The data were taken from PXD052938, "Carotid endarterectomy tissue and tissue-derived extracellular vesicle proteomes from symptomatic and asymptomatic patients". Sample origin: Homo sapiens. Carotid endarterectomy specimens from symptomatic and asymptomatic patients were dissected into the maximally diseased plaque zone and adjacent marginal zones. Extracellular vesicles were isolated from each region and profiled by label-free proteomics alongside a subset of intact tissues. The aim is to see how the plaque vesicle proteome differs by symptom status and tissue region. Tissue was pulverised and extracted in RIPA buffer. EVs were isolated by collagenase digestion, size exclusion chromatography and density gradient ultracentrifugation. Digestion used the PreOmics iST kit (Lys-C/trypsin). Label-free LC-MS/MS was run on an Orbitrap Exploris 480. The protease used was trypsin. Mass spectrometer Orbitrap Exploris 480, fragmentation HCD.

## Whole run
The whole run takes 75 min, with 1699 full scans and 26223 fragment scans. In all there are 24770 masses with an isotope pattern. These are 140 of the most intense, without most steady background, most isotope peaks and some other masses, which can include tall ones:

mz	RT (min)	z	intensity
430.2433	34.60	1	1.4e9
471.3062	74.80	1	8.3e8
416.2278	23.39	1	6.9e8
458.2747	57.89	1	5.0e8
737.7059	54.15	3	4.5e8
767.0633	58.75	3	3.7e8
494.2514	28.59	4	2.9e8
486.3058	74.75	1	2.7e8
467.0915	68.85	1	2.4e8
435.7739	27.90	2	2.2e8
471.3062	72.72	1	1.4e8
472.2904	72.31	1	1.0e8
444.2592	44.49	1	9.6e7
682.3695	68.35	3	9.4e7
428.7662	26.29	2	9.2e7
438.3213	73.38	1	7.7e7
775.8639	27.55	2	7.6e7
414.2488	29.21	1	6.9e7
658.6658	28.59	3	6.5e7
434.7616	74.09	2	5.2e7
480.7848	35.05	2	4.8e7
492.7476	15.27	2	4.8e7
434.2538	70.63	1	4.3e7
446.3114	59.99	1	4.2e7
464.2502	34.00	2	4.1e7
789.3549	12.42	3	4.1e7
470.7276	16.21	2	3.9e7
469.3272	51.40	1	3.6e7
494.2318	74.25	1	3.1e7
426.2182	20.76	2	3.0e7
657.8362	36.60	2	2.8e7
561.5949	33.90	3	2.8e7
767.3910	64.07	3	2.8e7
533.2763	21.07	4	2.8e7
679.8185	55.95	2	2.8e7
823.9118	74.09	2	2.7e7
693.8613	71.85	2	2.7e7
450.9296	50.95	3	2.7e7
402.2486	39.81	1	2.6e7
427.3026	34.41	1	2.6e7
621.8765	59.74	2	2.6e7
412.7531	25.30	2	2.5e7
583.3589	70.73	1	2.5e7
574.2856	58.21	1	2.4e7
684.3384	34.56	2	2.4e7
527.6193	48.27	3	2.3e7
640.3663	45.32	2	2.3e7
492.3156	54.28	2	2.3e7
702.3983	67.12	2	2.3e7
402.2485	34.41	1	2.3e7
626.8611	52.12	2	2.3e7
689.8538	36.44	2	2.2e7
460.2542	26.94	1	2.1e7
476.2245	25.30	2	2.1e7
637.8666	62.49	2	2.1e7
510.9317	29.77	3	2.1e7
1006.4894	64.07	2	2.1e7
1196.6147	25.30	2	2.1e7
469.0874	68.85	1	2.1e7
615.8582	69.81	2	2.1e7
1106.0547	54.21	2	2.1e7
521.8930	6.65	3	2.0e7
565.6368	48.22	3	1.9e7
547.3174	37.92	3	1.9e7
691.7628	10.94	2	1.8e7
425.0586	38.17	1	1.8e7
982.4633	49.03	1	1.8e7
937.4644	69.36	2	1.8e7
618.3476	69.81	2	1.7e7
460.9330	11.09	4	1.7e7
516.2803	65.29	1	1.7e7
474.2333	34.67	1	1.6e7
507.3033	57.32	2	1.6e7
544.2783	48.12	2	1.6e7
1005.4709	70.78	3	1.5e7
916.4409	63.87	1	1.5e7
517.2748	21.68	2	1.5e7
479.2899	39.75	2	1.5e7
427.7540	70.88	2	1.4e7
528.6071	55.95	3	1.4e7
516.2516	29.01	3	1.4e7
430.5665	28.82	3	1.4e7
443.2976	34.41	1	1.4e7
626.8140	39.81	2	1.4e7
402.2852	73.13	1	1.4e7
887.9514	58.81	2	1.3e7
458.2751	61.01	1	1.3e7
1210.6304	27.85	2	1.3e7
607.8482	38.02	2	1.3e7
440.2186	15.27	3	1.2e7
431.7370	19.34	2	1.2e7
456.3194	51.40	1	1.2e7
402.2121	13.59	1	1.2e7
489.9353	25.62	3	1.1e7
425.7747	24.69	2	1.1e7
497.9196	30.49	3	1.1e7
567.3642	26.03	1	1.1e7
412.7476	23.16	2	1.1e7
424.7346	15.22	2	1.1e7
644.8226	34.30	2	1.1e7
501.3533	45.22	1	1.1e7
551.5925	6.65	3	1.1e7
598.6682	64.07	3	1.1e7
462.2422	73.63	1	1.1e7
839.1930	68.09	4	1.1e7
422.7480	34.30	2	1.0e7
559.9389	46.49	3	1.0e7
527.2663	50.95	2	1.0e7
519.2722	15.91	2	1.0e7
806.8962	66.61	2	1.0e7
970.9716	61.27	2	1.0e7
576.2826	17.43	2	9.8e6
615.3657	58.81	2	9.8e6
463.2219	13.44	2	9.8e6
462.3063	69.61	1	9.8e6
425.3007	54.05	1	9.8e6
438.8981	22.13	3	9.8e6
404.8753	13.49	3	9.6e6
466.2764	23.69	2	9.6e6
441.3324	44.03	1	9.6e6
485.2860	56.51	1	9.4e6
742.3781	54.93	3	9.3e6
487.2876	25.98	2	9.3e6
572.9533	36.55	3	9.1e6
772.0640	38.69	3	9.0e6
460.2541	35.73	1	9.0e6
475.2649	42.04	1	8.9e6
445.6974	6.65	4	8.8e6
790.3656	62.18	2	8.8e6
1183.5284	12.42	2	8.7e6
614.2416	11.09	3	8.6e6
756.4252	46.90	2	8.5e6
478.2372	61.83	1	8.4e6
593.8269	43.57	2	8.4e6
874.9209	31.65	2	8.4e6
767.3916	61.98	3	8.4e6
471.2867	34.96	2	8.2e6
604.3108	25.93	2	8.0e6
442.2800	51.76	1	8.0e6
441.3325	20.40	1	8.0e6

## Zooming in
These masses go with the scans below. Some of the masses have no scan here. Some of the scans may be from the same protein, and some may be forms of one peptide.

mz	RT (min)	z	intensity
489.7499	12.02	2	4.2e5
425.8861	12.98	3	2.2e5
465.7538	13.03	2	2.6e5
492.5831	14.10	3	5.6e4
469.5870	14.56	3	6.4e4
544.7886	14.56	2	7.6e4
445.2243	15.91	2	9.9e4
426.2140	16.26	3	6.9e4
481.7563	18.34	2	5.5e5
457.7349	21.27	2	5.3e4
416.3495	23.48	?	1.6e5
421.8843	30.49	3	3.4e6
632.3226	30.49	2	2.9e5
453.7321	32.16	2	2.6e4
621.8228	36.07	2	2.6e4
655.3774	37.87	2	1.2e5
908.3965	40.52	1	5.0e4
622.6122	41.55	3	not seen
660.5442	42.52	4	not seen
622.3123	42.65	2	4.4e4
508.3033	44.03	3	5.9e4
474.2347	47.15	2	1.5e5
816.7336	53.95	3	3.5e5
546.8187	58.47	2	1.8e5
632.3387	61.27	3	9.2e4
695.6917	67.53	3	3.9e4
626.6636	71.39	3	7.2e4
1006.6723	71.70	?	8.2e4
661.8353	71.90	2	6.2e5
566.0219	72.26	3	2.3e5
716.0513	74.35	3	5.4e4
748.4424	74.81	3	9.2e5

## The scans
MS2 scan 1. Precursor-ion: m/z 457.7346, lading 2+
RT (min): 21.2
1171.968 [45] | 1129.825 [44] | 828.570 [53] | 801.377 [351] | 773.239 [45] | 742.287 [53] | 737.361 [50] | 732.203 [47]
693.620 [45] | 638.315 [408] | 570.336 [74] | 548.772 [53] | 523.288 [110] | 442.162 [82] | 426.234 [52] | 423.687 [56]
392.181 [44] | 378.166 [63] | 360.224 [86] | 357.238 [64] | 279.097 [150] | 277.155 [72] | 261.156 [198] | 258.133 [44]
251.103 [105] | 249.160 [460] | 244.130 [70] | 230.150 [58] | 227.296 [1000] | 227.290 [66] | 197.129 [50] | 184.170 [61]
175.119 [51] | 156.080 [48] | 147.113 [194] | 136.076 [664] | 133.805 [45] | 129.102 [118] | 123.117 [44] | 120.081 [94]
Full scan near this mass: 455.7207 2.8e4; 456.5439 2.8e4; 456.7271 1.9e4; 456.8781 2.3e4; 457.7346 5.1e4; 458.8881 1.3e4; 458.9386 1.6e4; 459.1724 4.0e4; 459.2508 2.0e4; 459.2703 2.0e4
Annotation: 147.113: y1 +K | 261.156: y2 +N | 360.224: y3 +V | 523.288: y4 +Y | 638.315: y5 +D | 801.377: y6 +Y | 277.155: b2 +LY | 392.181: b3 +D | 129.102: y1-H2O | 244.130: y2-NH3 | 249.160: a2 | 251.103: internal YD-CO | 279.097: internal YD | 378.166: internal DYV | 442.162: internal YDY | 136.076: immonium Y
Ranking:
#1 LYDYVNK, probability 99%

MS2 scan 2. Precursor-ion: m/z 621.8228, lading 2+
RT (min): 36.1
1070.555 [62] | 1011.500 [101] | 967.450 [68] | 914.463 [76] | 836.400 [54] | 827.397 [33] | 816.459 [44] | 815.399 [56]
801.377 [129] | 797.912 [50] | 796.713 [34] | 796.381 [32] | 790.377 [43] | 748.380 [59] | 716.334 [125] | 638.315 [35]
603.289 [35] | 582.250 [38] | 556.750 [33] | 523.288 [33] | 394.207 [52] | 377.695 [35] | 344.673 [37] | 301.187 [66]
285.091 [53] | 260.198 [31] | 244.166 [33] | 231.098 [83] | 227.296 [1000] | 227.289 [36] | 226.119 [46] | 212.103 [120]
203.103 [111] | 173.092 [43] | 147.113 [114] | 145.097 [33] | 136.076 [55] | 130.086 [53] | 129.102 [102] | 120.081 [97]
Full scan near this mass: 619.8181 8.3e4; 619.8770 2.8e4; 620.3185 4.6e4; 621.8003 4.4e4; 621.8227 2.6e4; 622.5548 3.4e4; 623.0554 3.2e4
Against scan 1, the neutral mass is about 328.18 Da heavier. The peaks in common include scan 1's y1, y4, y5 and y6.
Annotation: 147.113: y1 +K | 523.288: y4 +YVN | 638.315: y5 +D | 801.377: y6 +Y | 914.463: y7 +L | 1070.555: y9 +GV | 173.092: b2 +AT | 129.102: y1-H2O | 130.086: y1-NH3 | 212.103: b3-H2O | 145.097: a2 | 136.076: immonium Y
Ranking:
#1 ATGVLYDYVNK, probability 99%

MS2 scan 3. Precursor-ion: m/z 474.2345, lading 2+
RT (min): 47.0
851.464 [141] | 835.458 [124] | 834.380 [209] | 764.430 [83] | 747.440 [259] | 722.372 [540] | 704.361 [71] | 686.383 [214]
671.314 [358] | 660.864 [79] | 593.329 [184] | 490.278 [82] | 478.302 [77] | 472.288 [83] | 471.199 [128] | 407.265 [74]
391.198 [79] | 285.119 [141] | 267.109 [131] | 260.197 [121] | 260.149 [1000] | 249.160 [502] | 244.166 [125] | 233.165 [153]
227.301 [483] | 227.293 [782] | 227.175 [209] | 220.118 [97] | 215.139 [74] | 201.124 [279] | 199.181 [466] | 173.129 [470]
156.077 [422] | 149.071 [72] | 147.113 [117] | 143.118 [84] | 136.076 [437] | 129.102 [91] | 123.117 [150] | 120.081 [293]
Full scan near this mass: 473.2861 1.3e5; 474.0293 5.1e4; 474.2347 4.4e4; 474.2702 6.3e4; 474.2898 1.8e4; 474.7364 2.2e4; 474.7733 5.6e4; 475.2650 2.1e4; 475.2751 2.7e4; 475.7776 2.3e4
Annotation: 156.077: y1 +H | 285.119: y2 +E | 471.199: y3 +W | 671.314: y5 +SL | 834.380: y6 +Y | 267.109: y2-H2O | 249.160: a2 | 136.076: immonium Y
Ranking:
#1 IYSLWEH, probability 99%

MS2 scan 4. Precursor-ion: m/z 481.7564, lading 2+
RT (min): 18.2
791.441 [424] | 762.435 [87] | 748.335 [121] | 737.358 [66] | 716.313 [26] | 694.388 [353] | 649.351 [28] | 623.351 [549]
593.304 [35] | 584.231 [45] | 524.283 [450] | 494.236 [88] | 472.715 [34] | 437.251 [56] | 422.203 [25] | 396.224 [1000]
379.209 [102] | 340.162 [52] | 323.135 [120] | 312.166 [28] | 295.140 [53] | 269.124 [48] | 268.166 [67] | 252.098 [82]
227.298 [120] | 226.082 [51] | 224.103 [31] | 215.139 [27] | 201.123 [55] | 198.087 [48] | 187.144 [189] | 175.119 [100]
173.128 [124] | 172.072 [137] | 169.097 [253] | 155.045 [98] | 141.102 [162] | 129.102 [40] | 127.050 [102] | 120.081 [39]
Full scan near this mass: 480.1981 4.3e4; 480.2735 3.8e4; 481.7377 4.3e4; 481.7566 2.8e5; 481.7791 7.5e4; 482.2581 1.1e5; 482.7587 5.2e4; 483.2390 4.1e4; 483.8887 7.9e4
Annotation: 175.119: y1 +R | 437.251: y3 +YV | 524.283: y4 +S | 623.351: y5 +V | 694.388: y6 +A | 791.441: y7 +P | 396.224: y7 2+ | 172.072: b2 +GN | 269.124: b3 +P | 340.162: b4 +A | 155.045: b2-NH3 | 252.098: b3-NH3 | 323.135: b4-NH3 | 422.203: b5-NH3 | 312.166: a4 | 141.102: internal PA-CO | 169.097: internal PA | 268.166: internal PAV
Ranking:
#1 GNPAVSYVR, probability 99%

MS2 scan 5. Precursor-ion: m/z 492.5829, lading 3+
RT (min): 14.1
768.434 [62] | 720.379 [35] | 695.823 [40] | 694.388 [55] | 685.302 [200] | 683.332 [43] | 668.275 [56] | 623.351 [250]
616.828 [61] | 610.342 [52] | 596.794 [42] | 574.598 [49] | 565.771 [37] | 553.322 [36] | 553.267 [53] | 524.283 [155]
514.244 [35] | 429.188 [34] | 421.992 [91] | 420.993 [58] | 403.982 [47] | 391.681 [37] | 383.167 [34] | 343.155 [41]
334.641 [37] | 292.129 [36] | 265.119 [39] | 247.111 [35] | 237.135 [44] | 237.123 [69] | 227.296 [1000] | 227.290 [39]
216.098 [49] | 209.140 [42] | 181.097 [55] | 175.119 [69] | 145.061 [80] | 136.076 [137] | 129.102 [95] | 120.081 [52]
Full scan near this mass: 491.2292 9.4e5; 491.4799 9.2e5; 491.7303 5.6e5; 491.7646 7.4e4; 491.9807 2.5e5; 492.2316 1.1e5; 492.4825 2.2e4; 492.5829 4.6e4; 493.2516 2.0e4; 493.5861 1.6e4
Compared with scan 4, this peptide measures about 513.23 Da heavier. The peaks in common include that scan's y1, y4, y5 and y6. Shifted by that mass: that scan's b2 to 685.302 (b6 here).
Annotation: 175.119: y1 +R | 524.283: y4 +SYV | 623.351: y5 +V | 694.388: y6 +A | 616.828: y11 2+ | 685.302: b6 | 343.155: b6 2+ | 391.681: b7 2+ +P | 668.275: b6-NH3 | 334.641: b6-NH3 2+ | 383.167: b7-NH3 2+ | 216.098: a2 | 136.076: immonium Y
Ranking:
#1 N[+0.9840]QNRGNPAVSYVR, probability 70%
#2 NQ[+0.9840]NRGNPAVSYVR, probability 25%
The site of the modification is ambiguous.

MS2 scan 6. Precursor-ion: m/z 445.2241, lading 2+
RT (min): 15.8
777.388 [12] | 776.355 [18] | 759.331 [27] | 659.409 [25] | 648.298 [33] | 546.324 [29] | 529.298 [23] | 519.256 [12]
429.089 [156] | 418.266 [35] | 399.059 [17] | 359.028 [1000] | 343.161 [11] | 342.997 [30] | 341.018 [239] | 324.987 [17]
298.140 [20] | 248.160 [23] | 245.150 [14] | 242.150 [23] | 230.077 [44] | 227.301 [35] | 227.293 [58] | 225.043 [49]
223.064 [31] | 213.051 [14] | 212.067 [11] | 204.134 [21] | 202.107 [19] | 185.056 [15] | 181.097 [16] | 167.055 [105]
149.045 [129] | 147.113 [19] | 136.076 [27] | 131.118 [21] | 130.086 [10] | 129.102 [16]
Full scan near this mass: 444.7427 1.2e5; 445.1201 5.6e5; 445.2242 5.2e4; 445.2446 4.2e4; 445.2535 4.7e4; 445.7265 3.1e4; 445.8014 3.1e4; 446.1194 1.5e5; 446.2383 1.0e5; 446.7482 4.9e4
Annotation: 147.113: y1 +K | 204.134: y2 +G | 519.256: y4 +WE | 648.298: y5 +E | 776.355: y6 +Q | 242.150: b2 +LQ | 129.102: y1-H2O | 130.086: y1-NH3 | 759.331: y6-NH3
Ranking:
#1 LQEWEGK, probability 85%

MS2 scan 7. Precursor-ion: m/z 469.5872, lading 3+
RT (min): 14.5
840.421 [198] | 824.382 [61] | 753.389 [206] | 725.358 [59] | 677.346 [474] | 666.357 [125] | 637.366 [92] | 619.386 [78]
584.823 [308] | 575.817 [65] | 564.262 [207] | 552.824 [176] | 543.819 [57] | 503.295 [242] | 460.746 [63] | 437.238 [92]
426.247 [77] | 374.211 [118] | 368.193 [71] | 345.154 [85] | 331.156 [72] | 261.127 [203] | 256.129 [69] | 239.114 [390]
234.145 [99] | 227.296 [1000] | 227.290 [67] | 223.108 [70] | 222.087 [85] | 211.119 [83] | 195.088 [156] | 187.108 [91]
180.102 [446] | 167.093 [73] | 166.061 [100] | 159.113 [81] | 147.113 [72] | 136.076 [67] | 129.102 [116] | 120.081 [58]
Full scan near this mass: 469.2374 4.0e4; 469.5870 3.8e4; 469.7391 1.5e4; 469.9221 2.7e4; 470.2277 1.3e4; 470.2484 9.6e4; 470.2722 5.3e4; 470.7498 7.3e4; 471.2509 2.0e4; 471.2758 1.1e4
Annotation: 147.113: y1 +K | 619.386: y5 | 584.823: y10 2+ | 239.114: b2 +TH | 345.154: b6 2+ | 129.102: y1-H2O | 552.824: y10-CH4SO 2+ | 575.817: y10-H2O 2+ | 211.119: a2
Ranking:
#1 THPESHVLVLM[+15.9949]K, probability 90%

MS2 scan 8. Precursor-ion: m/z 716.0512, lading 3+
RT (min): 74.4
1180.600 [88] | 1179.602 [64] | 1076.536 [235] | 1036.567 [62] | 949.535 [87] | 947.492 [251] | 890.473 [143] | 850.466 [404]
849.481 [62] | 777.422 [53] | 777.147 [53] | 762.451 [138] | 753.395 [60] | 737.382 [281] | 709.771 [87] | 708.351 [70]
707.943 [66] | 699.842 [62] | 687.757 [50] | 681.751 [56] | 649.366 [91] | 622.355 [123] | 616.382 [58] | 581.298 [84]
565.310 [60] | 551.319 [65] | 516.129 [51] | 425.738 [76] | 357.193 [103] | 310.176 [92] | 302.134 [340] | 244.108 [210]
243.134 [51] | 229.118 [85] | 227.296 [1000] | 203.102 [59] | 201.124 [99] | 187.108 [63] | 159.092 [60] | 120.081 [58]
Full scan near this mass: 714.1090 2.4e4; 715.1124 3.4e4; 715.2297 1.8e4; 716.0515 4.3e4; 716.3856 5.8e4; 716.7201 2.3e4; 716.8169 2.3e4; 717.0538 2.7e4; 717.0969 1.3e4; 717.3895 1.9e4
Annotation: 310.176: y2 +YK | 551.319: y4 +LQ | 622.355: y5 +A | 737.382: y6 +D | 850.466: y7 +I | 425.738: y7 2+ | 949.535: y8 +V | 1036.567: y9 +S | 229.118: b2 +DI | 649.366: b6 | 762.451: b7 +L | 849.481: b8 +S | 1179.602: b12-H2O | 201.124: a2 | 1180.600: b12-H2O isotope
Ranking:
#1 DIVAHLLSSSSSVIDALQYK, probability 99%

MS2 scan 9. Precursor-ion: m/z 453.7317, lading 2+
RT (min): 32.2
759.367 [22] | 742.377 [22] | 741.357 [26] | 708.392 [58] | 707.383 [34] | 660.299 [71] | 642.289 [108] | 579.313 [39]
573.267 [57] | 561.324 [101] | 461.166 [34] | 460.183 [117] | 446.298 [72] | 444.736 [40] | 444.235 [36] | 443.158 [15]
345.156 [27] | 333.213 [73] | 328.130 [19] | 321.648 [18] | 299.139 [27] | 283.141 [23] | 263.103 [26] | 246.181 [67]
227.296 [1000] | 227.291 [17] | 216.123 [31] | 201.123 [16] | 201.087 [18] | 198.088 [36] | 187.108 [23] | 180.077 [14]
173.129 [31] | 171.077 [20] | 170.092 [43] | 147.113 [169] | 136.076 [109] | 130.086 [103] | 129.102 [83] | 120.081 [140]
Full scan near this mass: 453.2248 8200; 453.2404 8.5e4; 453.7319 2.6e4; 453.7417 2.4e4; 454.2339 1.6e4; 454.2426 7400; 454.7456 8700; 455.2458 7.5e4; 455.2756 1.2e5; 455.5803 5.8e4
Annotation: 147.113: y1 +K | 246.181: y2 +V | 333.213: y3 +S | 446.298: y4 +L | 561.324: y5 +D | 708.392: y6 +F | 461.166: b4 | 129.102: y1-H2O | 130.086: y1-NH3 | 328.130: b3-H2O | 443.158: b4-H2O | 171.077: a2 | 120.081: immonium F
Ranking:
#1 [-17.0265]-QSFDLSVK, probability 99%

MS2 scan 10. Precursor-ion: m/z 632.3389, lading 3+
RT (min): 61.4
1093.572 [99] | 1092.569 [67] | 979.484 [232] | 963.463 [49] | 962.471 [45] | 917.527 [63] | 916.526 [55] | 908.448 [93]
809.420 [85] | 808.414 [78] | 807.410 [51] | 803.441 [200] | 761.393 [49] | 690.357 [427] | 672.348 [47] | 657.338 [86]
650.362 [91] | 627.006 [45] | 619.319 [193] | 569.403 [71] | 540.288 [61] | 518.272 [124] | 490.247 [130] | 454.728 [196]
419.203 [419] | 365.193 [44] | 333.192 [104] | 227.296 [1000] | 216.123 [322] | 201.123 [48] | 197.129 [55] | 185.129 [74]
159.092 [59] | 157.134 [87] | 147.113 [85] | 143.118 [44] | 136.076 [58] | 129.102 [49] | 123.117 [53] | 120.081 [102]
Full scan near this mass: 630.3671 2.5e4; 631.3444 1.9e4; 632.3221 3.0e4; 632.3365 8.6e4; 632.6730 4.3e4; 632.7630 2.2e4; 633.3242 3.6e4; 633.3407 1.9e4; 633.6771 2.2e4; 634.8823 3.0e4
Annotation: 147.113: y1 +K | 333.192: y2 +W | 518.272: y4 +GQ | 619.319: y5 +T | 690.357: y6 +A | 803.441: y7 +L | 916.526: y8 +L | 365.193: b3 +QHV | 650.362: b6 +VSV | 908.448: b8 +EE | 454.728: b8 2+ | 979.484: b9 +A | 490.247: b9 2+ | 1092.569: b10 +L | 129.102: y1-H2O | 672.348: y6-H2O | 761.393: b7-H2O | 157.134: internal AL-CO | 185.129: internal AL | 159.092: immonium W | 917.527: y8 isotope
Ranking:
#1 QHVVSVEEALLATGQWK, probability 99%

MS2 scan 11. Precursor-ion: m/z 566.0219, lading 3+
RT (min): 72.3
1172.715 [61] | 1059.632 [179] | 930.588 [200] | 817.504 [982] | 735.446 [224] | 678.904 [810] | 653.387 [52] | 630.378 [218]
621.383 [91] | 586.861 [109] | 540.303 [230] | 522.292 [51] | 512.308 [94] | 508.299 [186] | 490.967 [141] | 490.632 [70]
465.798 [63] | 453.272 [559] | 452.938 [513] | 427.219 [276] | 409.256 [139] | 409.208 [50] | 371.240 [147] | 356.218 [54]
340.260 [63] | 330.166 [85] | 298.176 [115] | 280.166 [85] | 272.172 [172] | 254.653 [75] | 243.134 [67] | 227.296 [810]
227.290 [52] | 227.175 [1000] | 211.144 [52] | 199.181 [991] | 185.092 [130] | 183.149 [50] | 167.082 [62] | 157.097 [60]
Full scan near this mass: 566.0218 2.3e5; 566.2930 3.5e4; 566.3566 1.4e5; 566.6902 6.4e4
Annotation: 272.172: y2 +PR | 371.240: y3 +V | 508.299: y4 +H | 254.653: y4 2+ | 621.383: y5 +L | 817.504: y7 +PV | 409.256: y7 2+ | 930.588: y8 +L | 465.798: y8 2+ | 1059.632: y9 +E | 1172.715: y10 +L | 586.861: y10 2+ | 630.378: y11 2+ +S | 678.904: y12 2+ +P | 452.938: y12 3+ | 735.446: y13 2+ +L | 490.632: y13 3+ | 227.175: b2 +LI | 340.260: b3 +L | 199.181: a2 | 157.097: internal PS-CO | 167.082: internal PS-H2O | 183.149: internal LP-CO | 185.092: internal PS | 211.144: internal LP | 243.134: internal LE | 280.166: internal LPS-H2O | 298.176: internal LPS | 330.166: internal SLE | 356.218: internal LEL | 427.219: internal PSLE | 453.272: internal LELP | 540.303: internal PSLEL
Ranking:
#1 LILPSLELPVLHVPR, probability 99%

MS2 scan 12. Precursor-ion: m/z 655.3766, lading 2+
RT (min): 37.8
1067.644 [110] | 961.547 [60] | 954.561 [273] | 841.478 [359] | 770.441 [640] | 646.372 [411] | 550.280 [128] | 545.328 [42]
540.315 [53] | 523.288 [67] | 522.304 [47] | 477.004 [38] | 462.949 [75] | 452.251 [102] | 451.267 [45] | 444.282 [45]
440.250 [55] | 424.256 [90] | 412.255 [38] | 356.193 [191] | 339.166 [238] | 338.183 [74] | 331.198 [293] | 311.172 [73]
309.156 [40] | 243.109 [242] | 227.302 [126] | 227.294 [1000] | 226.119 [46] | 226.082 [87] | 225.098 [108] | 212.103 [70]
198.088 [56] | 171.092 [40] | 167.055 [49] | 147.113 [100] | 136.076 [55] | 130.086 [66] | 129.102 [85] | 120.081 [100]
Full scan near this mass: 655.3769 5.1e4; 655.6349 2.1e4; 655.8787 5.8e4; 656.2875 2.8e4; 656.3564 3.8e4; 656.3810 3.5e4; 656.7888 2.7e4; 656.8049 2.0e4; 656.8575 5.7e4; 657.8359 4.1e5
Annotation: 147.113: y1 +K | 331.198: y3 +PS | 444.282: y4 +L | 545.328: y5 +T | 770.441: y7 +PQ | 841.478: y8 +A | 954.561: y9 +L | 1067.644: y10 +L | 243.109: b2 +QN | 356.193: b3 +L | 540.315: b5 +LA | 129.102: y1-H2O | 130.086: y1-NH3 | 225.098: b2-H2O | 226.082: b2-NH3 | 338.183: b3-H2O | 339.166: b3-NH3 | 451.267: b4-H2O | 452.251: b4-NH3 | 522.304: b5-H2O | 523.288: b5-NH3 | 961.547: b9-H2O | 646.372: p-H2O 2+ | 226.119: internal PQ | 412.255: internal NLLA | 440.250: internal PQTL
Ranking:
#1 QNLLAPQTLPSK, probability 99%

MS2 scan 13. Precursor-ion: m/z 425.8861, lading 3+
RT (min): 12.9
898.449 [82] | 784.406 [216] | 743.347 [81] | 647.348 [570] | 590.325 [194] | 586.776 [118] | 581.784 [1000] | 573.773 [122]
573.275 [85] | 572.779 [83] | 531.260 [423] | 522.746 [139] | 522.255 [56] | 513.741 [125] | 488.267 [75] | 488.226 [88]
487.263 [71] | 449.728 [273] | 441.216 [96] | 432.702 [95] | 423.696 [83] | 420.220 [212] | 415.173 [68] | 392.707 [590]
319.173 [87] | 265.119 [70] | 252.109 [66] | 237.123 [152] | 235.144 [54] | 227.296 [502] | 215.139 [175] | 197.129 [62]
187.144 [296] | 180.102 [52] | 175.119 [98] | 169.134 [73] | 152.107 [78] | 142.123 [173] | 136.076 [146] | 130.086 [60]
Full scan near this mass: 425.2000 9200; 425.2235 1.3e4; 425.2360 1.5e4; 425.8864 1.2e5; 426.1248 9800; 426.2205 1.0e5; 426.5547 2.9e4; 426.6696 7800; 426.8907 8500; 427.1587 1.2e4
Annotation: 175.119: y1 +R | 319.173: y3 +GS | 420.220: y4 +T | 590.325: y6 +GI | 647.348: y7 +G | 784.406: y8 +H | 392.707: y8 2+ | 898.449: y9 +N | 449.728: y9 2+ | 531.260: y10 2+ +Y | 581.784: y11 2+ +T | 215.139: b2 +LT | 743.347: b7 | 441.216: y9-NH3 2+ | 522.255: y10-H2O 2+ | 522.746: y10-NH3 2+ | 572.779: y11-H2O 2+ | 573.275: y11-NH3 2+ | 197.129: b2-H2O | 187.144: a2 | 237.123: internal TY-CO | 252.109: internal NH | 265.119: internal TY | 415.173: internal YNH | 136.076: immonium Y
Ranking:
#1 LTYNHGGITGSR, probability 99%

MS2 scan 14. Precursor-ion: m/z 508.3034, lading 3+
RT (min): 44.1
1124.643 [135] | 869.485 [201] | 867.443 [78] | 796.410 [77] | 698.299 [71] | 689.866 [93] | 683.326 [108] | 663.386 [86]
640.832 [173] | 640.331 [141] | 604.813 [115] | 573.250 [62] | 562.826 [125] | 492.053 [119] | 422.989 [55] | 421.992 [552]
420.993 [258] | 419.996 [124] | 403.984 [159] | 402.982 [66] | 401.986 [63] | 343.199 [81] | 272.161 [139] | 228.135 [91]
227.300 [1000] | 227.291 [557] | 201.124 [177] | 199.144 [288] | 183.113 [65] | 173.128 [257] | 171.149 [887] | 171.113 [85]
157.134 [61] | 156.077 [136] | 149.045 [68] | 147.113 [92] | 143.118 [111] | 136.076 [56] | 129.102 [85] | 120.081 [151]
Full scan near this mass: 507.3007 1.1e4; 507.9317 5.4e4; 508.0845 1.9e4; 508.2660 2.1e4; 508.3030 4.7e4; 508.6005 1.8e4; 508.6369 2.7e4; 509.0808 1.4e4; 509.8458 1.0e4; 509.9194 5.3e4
Annotation: 147.113: y1 +K | 869.485: y8 | 1124.643: y11 +AAL | 562.826: y11 2+ | 199.144: b2 +VV | 129.102: y1-H2O | 171.149: a2 | 272.161: internal TVA | 343.199: internal TVAA
Ranking:
#1 VVTVAALGTNISIHK, probability 90%

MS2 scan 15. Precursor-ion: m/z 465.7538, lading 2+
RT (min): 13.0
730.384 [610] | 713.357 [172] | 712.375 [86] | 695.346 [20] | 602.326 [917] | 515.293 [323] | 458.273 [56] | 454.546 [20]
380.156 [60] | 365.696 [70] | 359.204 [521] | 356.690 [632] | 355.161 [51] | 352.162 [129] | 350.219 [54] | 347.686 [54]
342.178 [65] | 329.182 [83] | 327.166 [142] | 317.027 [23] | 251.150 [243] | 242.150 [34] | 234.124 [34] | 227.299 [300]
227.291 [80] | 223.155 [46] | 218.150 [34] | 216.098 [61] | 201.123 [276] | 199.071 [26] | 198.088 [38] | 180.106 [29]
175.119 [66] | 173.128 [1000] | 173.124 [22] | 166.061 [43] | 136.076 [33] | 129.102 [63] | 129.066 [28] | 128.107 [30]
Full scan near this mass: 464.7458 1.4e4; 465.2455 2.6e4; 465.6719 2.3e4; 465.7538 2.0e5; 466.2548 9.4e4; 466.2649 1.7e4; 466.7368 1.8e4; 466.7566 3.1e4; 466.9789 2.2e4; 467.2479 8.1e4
Annotation: 175.119: y1 +R | 359.204: y3 +PS | 458.273: y4 +V | 515.293: y5 +G | 602.326: y6 +S | 216.098: b2 +QS | 329.182: b3 +I | 342.178: y3-NH3 | 198.088: b2-H2O | 199.071: b2-NH3
Ranking:
#1 QSISGVPSR, probability 99%

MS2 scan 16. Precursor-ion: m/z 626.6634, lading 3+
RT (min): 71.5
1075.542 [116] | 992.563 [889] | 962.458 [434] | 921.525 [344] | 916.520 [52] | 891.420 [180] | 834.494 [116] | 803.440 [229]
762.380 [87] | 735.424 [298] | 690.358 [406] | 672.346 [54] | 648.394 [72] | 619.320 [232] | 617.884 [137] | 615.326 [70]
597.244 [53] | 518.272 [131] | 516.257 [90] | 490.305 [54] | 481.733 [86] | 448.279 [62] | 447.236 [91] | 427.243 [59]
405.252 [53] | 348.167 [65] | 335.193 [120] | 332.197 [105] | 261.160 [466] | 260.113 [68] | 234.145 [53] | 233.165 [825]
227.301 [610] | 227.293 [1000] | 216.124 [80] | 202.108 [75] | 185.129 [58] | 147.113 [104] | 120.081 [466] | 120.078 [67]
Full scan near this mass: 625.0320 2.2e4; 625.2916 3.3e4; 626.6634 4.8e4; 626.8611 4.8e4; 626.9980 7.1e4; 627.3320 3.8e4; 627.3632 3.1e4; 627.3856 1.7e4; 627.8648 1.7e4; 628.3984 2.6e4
Relative to scan 10, this peptide measures about 17.03 Da lighter. Recurring here: that scan's y1, y4, y5, y6, y7 and y8. Shifted by that mass, divided by the ion's charge: scan 10's b3 to 348.167, b8 to 891.420, b9 to 962.458, b9 2+ to 481.733, b10 to 1075.542.
Annotation: 147.113: y1 +K | 518.272: y4 +GQW | 619.320: y5 +T | 690.358: y6 +A | 803.440: y7 +L | 916.520: y8 +L | 348.167: b3 +[-17.0265]-QHV | 447.236: b4 +V | 762.380: b7 +SVE | 891.420: b8 +E | 962.458: b9 +A | 481.733: b9 2+ | 1075.542: b10 +L | 672.346: y6-H2O | 516.257: b5-H2O | 615.326: b6-H2O
Ranking:
#1 [-17.0265]-QHVVSVEEALLATGQWK, probability 99%
Probably co-isolated: FLASVSTVLTSK (2+, m/z 626.86): 234.145: y2 | 261.160: b2 | 332.197: b3 | 335.193: y3 | 448.279: y4 | 648.394: y6 | 735.424: y7 | 834.494: y8 | 921.525: y9 | 992.563: y10

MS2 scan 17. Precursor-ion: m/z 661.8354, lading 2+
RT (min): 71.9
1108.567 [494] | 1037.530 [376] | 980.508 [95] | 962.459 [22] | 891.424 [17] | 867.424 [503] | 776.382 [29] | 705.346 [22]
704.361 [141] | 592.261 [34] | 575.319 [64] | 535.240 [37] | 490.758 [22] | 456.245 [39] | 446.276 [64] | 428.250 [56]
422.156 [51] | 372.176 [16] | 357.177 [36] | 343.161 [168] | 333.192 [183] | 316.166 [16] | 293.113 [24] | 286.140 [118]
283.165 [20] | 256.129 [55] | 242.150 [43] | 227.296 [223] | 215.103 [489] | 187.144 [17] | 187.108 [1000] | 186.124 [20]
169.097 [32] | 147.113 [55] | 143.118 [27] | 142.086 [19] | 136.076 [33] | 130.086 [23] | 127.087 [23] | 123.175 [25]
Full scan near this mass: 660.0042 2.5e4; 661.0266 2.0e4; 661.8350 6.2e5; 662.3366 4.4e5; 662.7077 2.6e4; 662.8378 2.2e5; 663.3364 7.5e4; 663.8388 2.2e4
Annotation: 147.113: y1 +K | 333.192: y2 +W | 446.276: y3 +I | 575.319: y4 +E | 704.361: y5 +E | 867.424: y6 +Y | 980.508: y7 +L | 490.758: y7 2+ | 1037.530: y8 +G | 1108.567: y9 +A | 215.103: b2 +DV | 286.140: b3 +A | 343.161: b4 +G | 456.245: b5 +L | 130.086: y1-NH3 | 316.166: y2-NH3 | 187.108: a2 | 428.250: a5 | 242.150: internal AGL | 293.113: internal YE | 372.176: internal EEI | 422.156: internal YEE | 535.240: internal LYEE | 136.076: immonium Y
Ranking:
#1 DVAGLYEEIWK, probability 99%

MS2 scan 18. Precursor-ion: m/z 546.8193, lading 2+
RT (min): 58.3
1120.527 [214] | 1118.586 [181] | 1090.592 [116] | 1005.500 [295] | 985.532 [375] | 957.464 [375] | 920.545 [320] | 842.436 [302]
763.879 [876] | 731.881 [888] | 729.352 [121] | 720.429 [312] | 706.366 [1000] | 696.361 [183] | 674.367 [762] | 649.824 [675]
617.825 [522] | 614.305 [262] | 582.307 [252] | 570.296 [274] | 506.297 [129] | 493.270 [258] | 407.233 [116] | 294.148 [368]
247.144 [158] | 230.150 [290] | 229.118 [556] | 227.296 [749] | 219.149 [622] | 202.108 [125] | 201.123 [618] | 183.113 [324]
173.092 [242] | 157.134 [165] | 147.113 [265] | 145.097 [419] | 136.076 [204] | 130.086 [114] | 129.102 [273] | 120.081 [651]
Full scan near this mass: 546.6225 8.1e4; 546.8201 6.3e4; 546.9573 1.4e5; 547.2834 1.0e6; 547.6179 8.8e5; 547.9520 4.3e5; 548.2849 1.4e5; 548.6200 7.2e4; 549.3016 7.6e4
Annotation: 147.113: y1 +K | 720.429: y6 | 920.545: y8 +SI | 173.092: b2 +TA | 129.102: y1-H2O | 130.086: y1-NH3 | 145.097: a2 | 120.081: immonium F
Ranking:
#1 TASIALFEIK, probability 55%

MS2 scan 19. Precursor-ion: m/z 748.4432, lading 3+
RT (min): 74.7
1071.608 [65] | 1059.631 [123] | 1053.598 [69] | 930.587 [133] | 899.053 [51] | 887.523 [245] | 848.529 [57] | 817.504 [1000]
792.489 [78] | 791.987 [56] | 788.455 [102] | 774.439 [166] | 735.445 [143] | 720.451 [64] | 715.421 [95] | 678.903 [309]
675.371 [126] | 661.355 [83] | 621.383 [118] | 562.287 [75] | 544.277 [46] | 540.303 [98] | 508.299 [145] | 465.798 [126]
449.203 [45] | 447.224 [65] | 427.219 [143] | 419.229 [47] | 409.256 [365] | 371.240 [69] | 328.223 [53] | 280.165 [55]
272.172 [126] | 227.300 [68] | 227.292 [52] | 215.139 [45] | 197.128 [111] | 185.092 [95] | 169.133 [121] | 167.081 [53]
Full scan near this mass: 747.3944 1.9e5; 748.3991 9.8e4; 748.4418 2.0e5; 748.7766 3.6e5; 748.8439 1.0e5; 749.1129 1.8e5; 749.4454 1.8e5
Compared with scan 11, this peptide measures about 547.26 Da heavier. The peaks in common include that scan's y5, y7, y7 2+, y8, y8 2+, y9, y12 2+ and y13 2+. Moved by the same mass: that scan's b2 to 774.439 (b7 here), b3 to 887.523 (b8 here).
Annotation: 272.172: y2 +PR | 371.240: y3 +V | 508.299: y4 +H | 621.383: y5 +L | 720.451: y6 +V | 817.504: y7 +P | 409.256: y7 2+ | 930.587: y8 +L | 465.798: y8 2+ | 1059.631: y9 +E | 678.903: y12 2+ +PSL | 735.445: y13 2+ +L | 791.987: y14 2+ +I | 848.529: y15 2+ +L | 899.053: y16 2+ +T | 715.421: y19 3+ +PSY | 197.128: b2 +VP | 447.224: b4 +SY | 661.355: b6 +TL | 774.439: b7 +I | 887.523: b8 +L | 1071.608: b10 +PS | 1053.598: b10-H2O | 169.133: a2 | 419.229: a4 | 167.081: internal PS-H2O | 185.092: internal PS | 215.139: internal TL | 328.223: internal TLI | 427.219: internal PSLE | 449.203: internal PSYT | 540.303: internal PSLEL | 562.287: internal PSYTL | 675.371: internal PSYTLI | 792.489: y14 2+ isotope
Ranking:
#1 VPSYTLILPSLELPVLHVPR, probability 99%

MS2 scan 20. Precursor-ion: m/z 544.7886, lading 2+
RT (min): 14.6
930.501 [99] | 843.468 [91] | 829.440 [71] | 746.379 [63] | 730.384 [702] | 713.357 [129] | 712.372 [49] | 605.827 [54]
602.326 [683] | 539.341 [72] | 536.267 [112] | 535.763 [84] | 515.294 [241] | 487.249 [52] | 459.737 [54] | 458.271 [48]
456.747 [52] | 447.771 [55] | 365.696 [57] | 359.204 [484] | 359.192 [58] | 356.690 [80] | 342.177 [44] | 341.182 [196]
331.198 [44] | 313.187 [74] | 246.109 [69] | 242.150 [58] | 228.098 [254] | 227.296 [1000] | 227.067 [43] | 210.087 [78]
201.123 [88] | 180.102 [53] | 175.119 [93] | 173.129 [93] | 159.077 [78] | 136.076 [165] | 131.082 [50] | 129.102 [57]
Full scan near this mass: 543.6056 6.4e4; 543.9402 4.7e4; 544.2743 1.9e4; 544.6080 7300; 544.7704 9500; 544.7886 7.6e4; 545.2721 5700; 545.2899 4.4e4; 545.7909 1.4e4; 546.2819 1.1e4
Annotation: 175.119: y1 +R | 359.204: y3 +PS | 458.271: y4 +V | 515.294: y5 +G | 602.326: y6 +S | 843.468: y8 +QI | 930.501: y9 +S | 159.077: b2 +AS | 246.109: b3 +S | 487.249: b5 +QI | 342.177: y3-NH3 | 456.747: y9-H2O 2+ | 228.098: b3-H2O | 131.082: a2 | 173.129: internal IS-CO | 201.123: internal IS | 242.150: internal QI | 341.182: internal SGVP
Ranking:
#1 ASSQISGVPSR, probability 60%
#2 ASQSISGVPSR, probability 10%
The peaks leave doubt about the order of one residue pair.

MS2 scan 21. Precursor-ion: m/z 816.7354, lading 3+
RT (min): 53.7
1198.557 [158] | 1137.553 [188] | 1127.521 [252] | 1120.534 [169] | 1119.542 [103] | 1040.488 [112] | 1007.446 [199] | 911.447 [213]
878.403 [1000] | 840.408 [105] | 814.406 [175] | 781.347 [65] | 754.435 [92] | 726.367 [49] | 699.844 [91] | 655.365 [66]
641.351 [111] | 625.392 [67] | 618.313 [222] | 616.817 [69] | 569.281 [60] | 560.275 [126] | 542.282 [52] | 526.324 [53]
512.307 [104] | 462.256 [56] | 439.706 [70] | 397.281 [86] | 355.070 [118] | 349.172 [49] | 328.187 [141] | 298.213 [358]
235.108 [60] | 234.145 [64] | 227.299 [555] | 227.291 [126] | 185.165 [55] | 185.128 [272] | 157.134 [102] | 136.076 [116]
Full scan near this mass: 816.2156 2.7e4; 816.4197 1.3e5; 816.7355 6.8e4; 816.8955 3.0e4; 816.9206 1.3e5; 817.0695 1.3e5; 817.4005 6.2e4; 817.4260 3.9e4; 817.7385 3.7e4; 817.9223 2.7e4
Annotation: 234.145: y2 +SK | 349.172: y3 +N[+0.9840] | 462.256: y4 +L | 726.367: y6 +TY | 840.408: y7 +N | 911.447: y8 +A | 1040.488: y9 +E | 1127.521: y10 +S | 1198.557: y11 +A | 1137.553: b11 | 569.281: b11 2+ | 1119.542: b11-H2O | 1120.534: b11-NH3 | 560.275: b11-H2O 2+ | 616.817: b12-H2O 2+ | 136.076: immonium Y
Ranking:
#1 GSVLSREYSGTIASEANTYLN[+0.9840]SK, probability 90%

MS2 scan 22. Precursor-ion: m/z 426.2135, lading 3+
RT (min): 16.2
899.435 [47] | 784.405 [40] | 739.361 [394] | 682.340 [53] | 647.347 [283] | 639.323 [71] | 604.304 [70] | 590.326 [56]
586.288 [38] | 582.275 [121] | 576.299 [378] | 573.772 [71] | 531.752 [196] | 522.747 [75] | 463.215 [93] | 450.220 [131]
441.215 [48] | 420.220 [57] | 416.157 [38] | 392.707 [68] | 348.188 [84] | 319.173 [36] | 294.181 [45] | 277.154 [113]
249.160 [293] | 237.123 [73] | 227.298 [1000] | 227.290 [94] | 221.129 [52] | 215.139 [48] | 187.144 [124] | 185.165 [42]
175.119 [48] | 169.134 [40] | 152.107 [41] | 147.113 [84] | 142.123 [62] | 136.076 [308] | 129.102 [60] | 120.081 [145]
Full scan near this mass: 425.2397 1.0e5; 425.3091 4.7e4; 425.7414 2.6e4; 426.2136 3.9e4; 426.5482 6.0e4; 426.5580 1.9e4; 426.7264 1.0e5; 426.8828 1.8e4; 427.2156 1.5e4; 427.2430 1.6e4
Compared with scan 13, the neutral mass is about 0.98 Da heavier. Recurring here: scan 13's b2, y1, y3, y4, y6, y7, y8 and y8 2+. Moved by the same mass, divided by the ion's charge: scan 13's y9 to 899.435, y9 2+ to 450.220, y10 2+ to 531.752, y11 2+ to 582.275.
Annotation: 175.119: y1 +R | 319.173: y3 +GS | 420.220: y4 +T | 590.326: y6 +GI | 647.347: y7 +G | 784.405: y8 +H | 392.707: y8 2+ | 899.435: y9 +N[+0.9840] | 450.220: y9 2+ | 531.752: y10 2+ +Y | 582.275: y11 2+ +T | 215.139: b2 +LT | 441.215: y9-H2O 2+ | 522.747: y10-H2O 2+ | 187.144: a2 | 416.157: internal YN[+0.9840]H | 136.076: immonium Y
Ranking:
#1 LTYN[+0.9840]HGGITGSR, probability 99%

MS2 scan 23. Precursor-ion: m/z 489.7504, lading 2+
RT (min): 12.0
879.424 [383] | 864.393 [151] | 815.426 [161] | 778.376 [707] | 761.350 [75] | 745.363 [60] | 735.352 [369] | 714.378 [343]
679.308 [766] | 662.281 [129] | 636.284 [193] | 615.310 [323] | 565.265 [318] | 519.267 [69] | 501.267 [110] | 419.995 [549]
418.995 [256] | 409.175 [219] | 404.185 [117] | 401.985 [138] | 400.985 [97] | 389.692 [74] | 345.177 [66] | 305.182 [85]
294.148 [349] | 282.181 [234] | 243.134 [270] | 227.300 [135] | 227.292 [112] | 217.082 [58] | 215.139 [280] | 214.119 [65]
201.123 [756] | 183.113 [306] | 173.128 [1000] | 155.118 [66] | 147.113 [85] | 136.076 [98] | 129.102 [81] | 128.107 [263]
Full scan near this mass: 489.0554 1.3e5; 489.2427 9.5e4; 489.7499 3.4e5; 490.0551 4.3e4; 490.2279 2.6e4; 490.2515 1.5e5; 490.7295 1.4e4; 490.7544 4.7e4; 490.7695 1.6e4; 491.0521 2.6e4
Annotation: 147.113: y1 +K | 294.148: y2 +M[+15.9949] | 409.175: y3 +D | 565.265: y5 +GV | 679.308: y6 +N | 778.376: y7 +V | 389.692: y7 2+ | 879.424: y8 +T | 201.123: b2 +VT | 129.102: y1-H2O | 345.177: y3-CH4SO | 501.267: y5-CH4SO | 615.310: y6-CH4SO | 662.281: y6-NH3 | 714.378: y7-CH4SO | 761.350: y7-NH3 | 815.426: y8-CH4SO | 183.113: b2-H2O | 282.181: b3-H2O | 173.128: a2 | 214.119: internal VN
Ranking:
#1 VTVNGVDM[+15.9949]K, probability 99%

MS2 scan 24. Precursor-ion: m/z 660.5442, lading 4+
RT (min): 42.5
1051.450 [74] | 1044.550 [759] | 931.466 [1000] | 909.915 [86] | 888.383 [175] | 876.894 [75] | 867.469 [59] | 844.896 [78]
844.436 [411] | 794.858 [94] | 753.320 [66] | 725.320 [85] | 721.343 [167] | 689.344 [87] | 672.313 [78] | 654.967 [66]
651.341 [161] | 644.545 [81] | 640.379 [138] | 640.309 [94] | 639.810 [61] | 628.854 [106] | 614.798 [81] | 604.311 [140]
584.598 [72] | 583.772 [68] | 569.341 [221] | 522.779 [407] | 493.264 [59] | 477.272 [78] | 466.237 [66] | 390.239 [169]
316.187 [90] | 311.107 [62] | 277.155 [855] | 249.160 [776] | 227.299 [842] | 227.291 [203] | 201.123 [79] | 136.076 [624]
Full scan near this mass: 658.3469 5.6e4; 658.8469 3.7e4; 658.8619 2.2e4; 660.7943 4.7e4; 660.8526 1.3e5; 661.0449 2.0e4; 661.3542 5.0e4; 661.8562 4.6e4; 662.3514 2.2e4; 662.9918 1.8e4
Annotation: 639.810: y11 2+ | 721.343: y12 2+ +Y | 794.858: y13 2+ +M[+15.9949] | 584.598: y14 3+ +Y | 725.320: b8 | 888.383: b9 +Y | 1051.450: b10 +Y | 689.344: y12-CH4SO 2+ | 644.545: p-CH4SO 4+ | 136.076: immonium Y | 640.309: y11 2+ isotope
Ranking:
#1 GDHTTGVGYYM[+15.9949]YIEASHM[+15.9949]VYGQK, probability 60%

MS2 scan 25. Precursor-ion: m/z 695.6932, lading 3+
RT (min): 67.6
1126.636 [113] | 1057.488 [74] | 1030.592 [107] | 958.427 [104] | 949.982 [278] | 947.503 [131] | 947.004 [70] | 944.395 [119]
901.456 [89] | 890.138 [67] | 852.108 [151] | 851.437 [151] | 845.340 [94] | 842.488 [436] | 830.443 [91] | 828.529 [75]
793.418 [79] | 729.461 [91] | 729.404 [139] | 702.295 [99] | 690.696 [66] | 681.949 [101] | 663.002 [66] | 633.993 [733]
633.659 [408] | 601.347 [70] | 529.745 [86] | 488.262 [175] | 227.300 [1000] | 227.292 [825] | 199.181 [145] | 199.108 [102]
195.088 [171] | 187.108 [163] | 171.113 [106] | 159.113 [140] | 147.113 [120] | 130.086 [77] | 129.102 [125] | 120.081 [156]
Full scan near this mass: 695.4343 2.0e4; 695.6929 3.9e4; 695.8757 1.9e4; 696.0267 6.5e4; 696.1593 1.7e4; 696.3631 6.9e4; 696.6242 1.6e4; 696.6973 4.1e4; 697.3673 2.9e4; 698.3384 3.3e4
Annotation: 147.113: y1 +K | 488.262: y4 +FHG | 601.347: y5 +L | 729.404: y6 +Q | 842.488: y7 +L | 1126.636: y10 +GNI | 793.418: y15 2+ | 901.456: y17 2+ +TD | 949.982: y18 2+ +P | 633.659: y18 3+ | 187.108: b2 +VS | 702.295: b7 | 129.102: y1-H2O | 130.086: y1-NH3 | 159.113: a2 | 120.081: immonium F | 633.993: y18 3+ isotope
Ranking:
#1 VSPTDSDVSAGNILQLFHGK, probability 99%

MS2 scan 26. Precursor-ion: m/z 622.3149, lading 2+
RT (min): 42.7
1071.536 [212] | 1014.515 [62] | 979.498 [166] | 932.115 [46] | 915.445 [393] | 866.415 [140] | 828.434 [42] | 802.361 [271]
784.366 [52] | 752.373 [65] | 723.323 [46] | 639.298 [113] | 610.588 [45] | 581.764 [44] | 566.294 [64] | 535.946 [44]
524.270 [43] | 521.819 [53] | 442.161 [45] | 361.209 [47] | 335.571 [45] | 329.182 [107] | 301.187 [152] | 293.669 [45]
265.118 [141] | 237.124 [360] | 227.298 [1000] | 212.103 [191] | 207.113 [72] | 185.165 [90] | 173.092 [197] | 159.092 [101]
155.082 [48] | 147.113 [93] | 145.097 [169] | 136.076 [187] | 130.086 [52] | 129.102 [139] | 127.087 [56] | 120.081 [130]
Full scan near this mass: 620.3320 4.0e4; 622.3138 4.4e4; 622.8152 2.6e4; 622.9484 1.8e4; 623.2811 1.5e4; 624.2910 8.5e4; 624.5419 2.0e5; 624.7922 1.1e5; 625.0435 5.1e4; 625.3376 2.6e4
Compared with scan 2, this peptide measures about 0.98 Da heavier. Recurring here: that scan's b2 and y1. Moved by the same mass: that scan's y4 to 524.270, y5 to 639.298, y6 to 802.361, y7 to 915.445, y9 to 1071.536.
Annotation: 147.113: y1 +K | 361.209: y3 +VN[+0.9840] | 524.270: y4 +Y | 639.298: y5 +D | 802.361: y6 +Y | 915.445: y7 +L | 1014.515: y8 +V | 1071.536: y9 +G | 173.092: b2 +AT | 329.182: b4 +GV | 129.102: y1-H2O | 130.086: y1-NH3 | 155.082: b2-H2O | 212.103: b3-H2O | 145.097: a2 | 301.187: a4 | 442.161: internal YDY | 136.076: immonium Y
Ranking:
#1 ATGVLYDYVN[+0.9840]K, probability 98%

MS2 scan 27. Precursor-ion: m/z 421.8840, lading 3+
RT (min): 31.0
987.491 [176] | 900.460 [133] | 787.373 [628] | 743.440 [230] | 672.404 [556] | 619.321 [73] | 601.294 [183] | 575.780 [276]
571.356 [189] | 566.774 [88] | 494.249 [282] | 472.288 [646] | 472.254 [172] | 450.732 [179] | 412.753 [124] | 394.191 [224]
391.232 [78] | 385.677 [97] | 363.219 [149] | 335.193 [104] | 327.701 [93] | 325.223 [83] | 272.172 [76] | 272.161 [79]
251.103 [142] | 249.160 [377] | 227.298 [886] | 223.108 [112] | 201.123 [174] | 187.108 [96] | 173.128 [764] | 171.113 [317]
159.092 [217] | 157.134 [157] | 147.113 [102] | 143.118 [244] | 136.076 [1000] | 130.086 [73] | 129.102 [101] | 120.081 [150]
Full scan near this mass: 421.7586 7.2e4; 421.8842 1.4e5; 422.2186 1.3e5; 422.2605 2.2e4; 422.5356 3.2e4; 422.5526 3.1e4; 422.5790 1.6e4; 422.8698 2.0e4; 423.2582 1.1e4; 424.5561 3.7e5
Compared with scan 3, this peptide measures about 316.18 Da heavier. Shifted by that mass: scan 3's y1 to 472.254 (y4 here), y2 to 601.294 (y5 here), y3 to 787.373 (y6 here), y5 to 987.491 (y8 here).
Annotation: 147.113: y1 +K | 335.193: y3 +ST | 472.254: y4 +H | 601.294: y5 +E | 787.373: y6 +W | 394.191: y6 2+ | 900.460: y7 +L | 450.732: y7 2+ | 987.491: y8 +S | 494.249: y8 2+ | 575.780: y9 2+ +Y | 129.102: y1-H2O | 130.086: y1-NH3 | 385.677: y6-NH3 2+ | 566.774: y9-H2O 2+ | 249.160: a2 | 173.128: internal SL-CO | 201.123: internal SL | 223.108: internal YS-CO | 251.103: internal YS | 136.076: immonium Y
Ranking:
#1 IYSLWEHSTK, probability 99%

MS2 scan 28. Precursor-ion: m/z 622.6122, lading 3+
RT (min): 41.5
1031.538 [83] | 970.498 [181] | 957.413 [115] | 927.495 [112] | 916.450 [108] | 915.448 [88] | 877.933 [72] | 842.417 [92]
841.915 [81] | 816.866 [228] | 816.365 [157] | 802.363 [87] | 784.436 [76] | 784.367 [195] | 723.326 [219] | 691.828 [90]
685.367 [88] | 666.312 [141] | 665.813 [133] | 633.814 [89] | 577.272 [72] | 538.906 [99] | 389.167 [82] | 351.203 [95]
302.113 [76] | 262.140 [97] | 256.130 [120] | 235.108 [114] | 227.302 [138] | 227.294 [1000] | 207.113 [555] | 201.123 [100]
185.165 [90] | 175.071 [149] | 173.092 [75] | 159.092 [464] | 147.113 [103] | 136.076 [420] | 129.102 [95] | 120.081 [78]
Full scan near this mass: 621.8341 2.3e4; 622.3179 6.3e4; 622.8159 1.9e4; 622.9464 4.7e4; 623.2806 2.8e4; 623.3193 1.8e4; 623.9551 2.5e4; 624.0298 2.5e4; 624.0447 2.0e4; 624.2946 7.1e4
Annotation: 957.413: y8 | 665.813: y11 2+ +IM[+15.9949]I | 723.326: y12 2+ +D | 816.365: y13 2+ +W | 235.108: b2 +AY | 633.814: y11-CH4SO 2+ | 784.367: y13-CH4SO 2+ | 207.113: a2 | 136.076: immonium Y | 159.092: immonium W | 666.312: y11 2+ isotope | 816.866: y13 2+ isotope
Ranking:
#1 AYWDIM[+15.9949]ISN[+0.9840]HQNSNR, probability 25%
#2 AYWDIM[+15.9949]ISNHQN[+0.9840]SNR, probability 15%
#3 AYWDIM[+15.9949]ISNHQNSN[+0.9840]R, probability 15%
#4 AYWDIM[+15.9949]ISNHQ[+0.9840]NSNR, probability 10%
The site of the modification is ambiguous.

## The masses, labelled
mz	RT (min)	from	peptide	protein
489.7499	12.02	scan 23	VTVNGVDM[+15.9949]K	FCGBP
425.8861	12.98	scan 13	LTYNHGGITGSR	FCGBP
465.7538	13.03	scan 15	QSISGVPSR	IGKV6D-21 (or a close relative)
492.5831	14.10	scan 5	N[+0.9840]QNRGNPAVSYVR (site uncertain)	FCGBP
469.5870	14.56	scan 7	THPESHVLVLM[+15.9949]K	A4GALT
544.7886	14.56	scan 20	ASSQISGVPSR (uncertain)	-
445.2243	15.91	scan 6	LQEWEGK	APOB
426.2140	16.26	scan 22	LTYN[+0.9840]HGGITGSR	FCGBP
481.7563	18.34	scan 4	GNPAVSYVR	FCGBP
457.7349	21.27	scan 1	LYDYVNK	APOB
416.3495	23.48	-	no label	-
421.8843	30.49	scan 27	IYSLWEHSTK	APOB
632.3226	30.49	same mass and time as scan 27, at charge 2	IYSLWEHSTK	APOB
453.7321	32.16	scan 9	[-17.0265]-QSFDLSVK	APOB
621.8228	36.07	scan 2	ATGVLYDYVNK	APOB
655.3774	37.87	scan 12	QNLLAPQTLPSK	a variant or close relative of SPP1
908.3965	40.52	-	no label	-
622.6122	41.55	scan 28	AYWDIM[+15.9949]ISN[+0.9840]HQNSNR (only a guess)	SAA4, if the peptide is right
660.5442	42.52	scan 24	GDHTTGVGYYM[+15.9949]YIEASHM[+15.9949]VYGQK (uncertain)	MAMDC2, if the peptide is right
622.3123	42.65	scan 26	ATGVLYDYVN[+0.9840]K	APOB
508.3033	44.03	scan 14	VVTVAALGTNISIHK	FCGBP
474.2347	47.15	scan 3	IYSLWEH	APOB
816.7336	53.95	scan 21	GSVLSREYSGTIASEANTYLN[+0.9840]SK	APOB
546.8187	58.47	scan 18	TASIALFEIK (uncertain)	MAMDC2, if the peptide is right
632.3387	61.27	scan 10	QHVVSVEEALLATGQWK	THBS1
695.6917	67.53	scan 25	VSPTDSDVSAGNILQLFHGK	SERPIND1
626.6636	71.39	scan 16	[-17.0265]-QHVVSVEEALLATGQWK	THBS1
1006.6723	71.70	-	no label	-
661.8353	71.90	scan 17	DVAGLYEEIWK	MAMDC2
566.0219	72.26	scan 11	LILPSLELPVLHVPR	APOB
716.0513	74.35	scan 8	DIVAHLLSSSSSVIDALQYK	APOB
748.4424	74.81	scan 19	VPSYTLILPSLELPVLHVPR	APOB

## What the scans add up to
- Scans 1, 2, 3, 6, 8, 9, 11, 19, 21, 26 and 27: 10 peptides of Apolipoprotein B-100 (APOB, P04114). These scans cover residues 3167-3174, 3292-3311, 3361-3380, 3502-3524, 3559-3568, 3967-3973 and 4077-4087 of its 4563 residues.
- Scans 4, 5, 13, 14, 22 and 23: 5 peptides of IgGFc-binding protein (FCGBP, Q9Y6R7). These scans cover residues 276-287, 1329-1337 and 1721-1748 of its 5405 residues.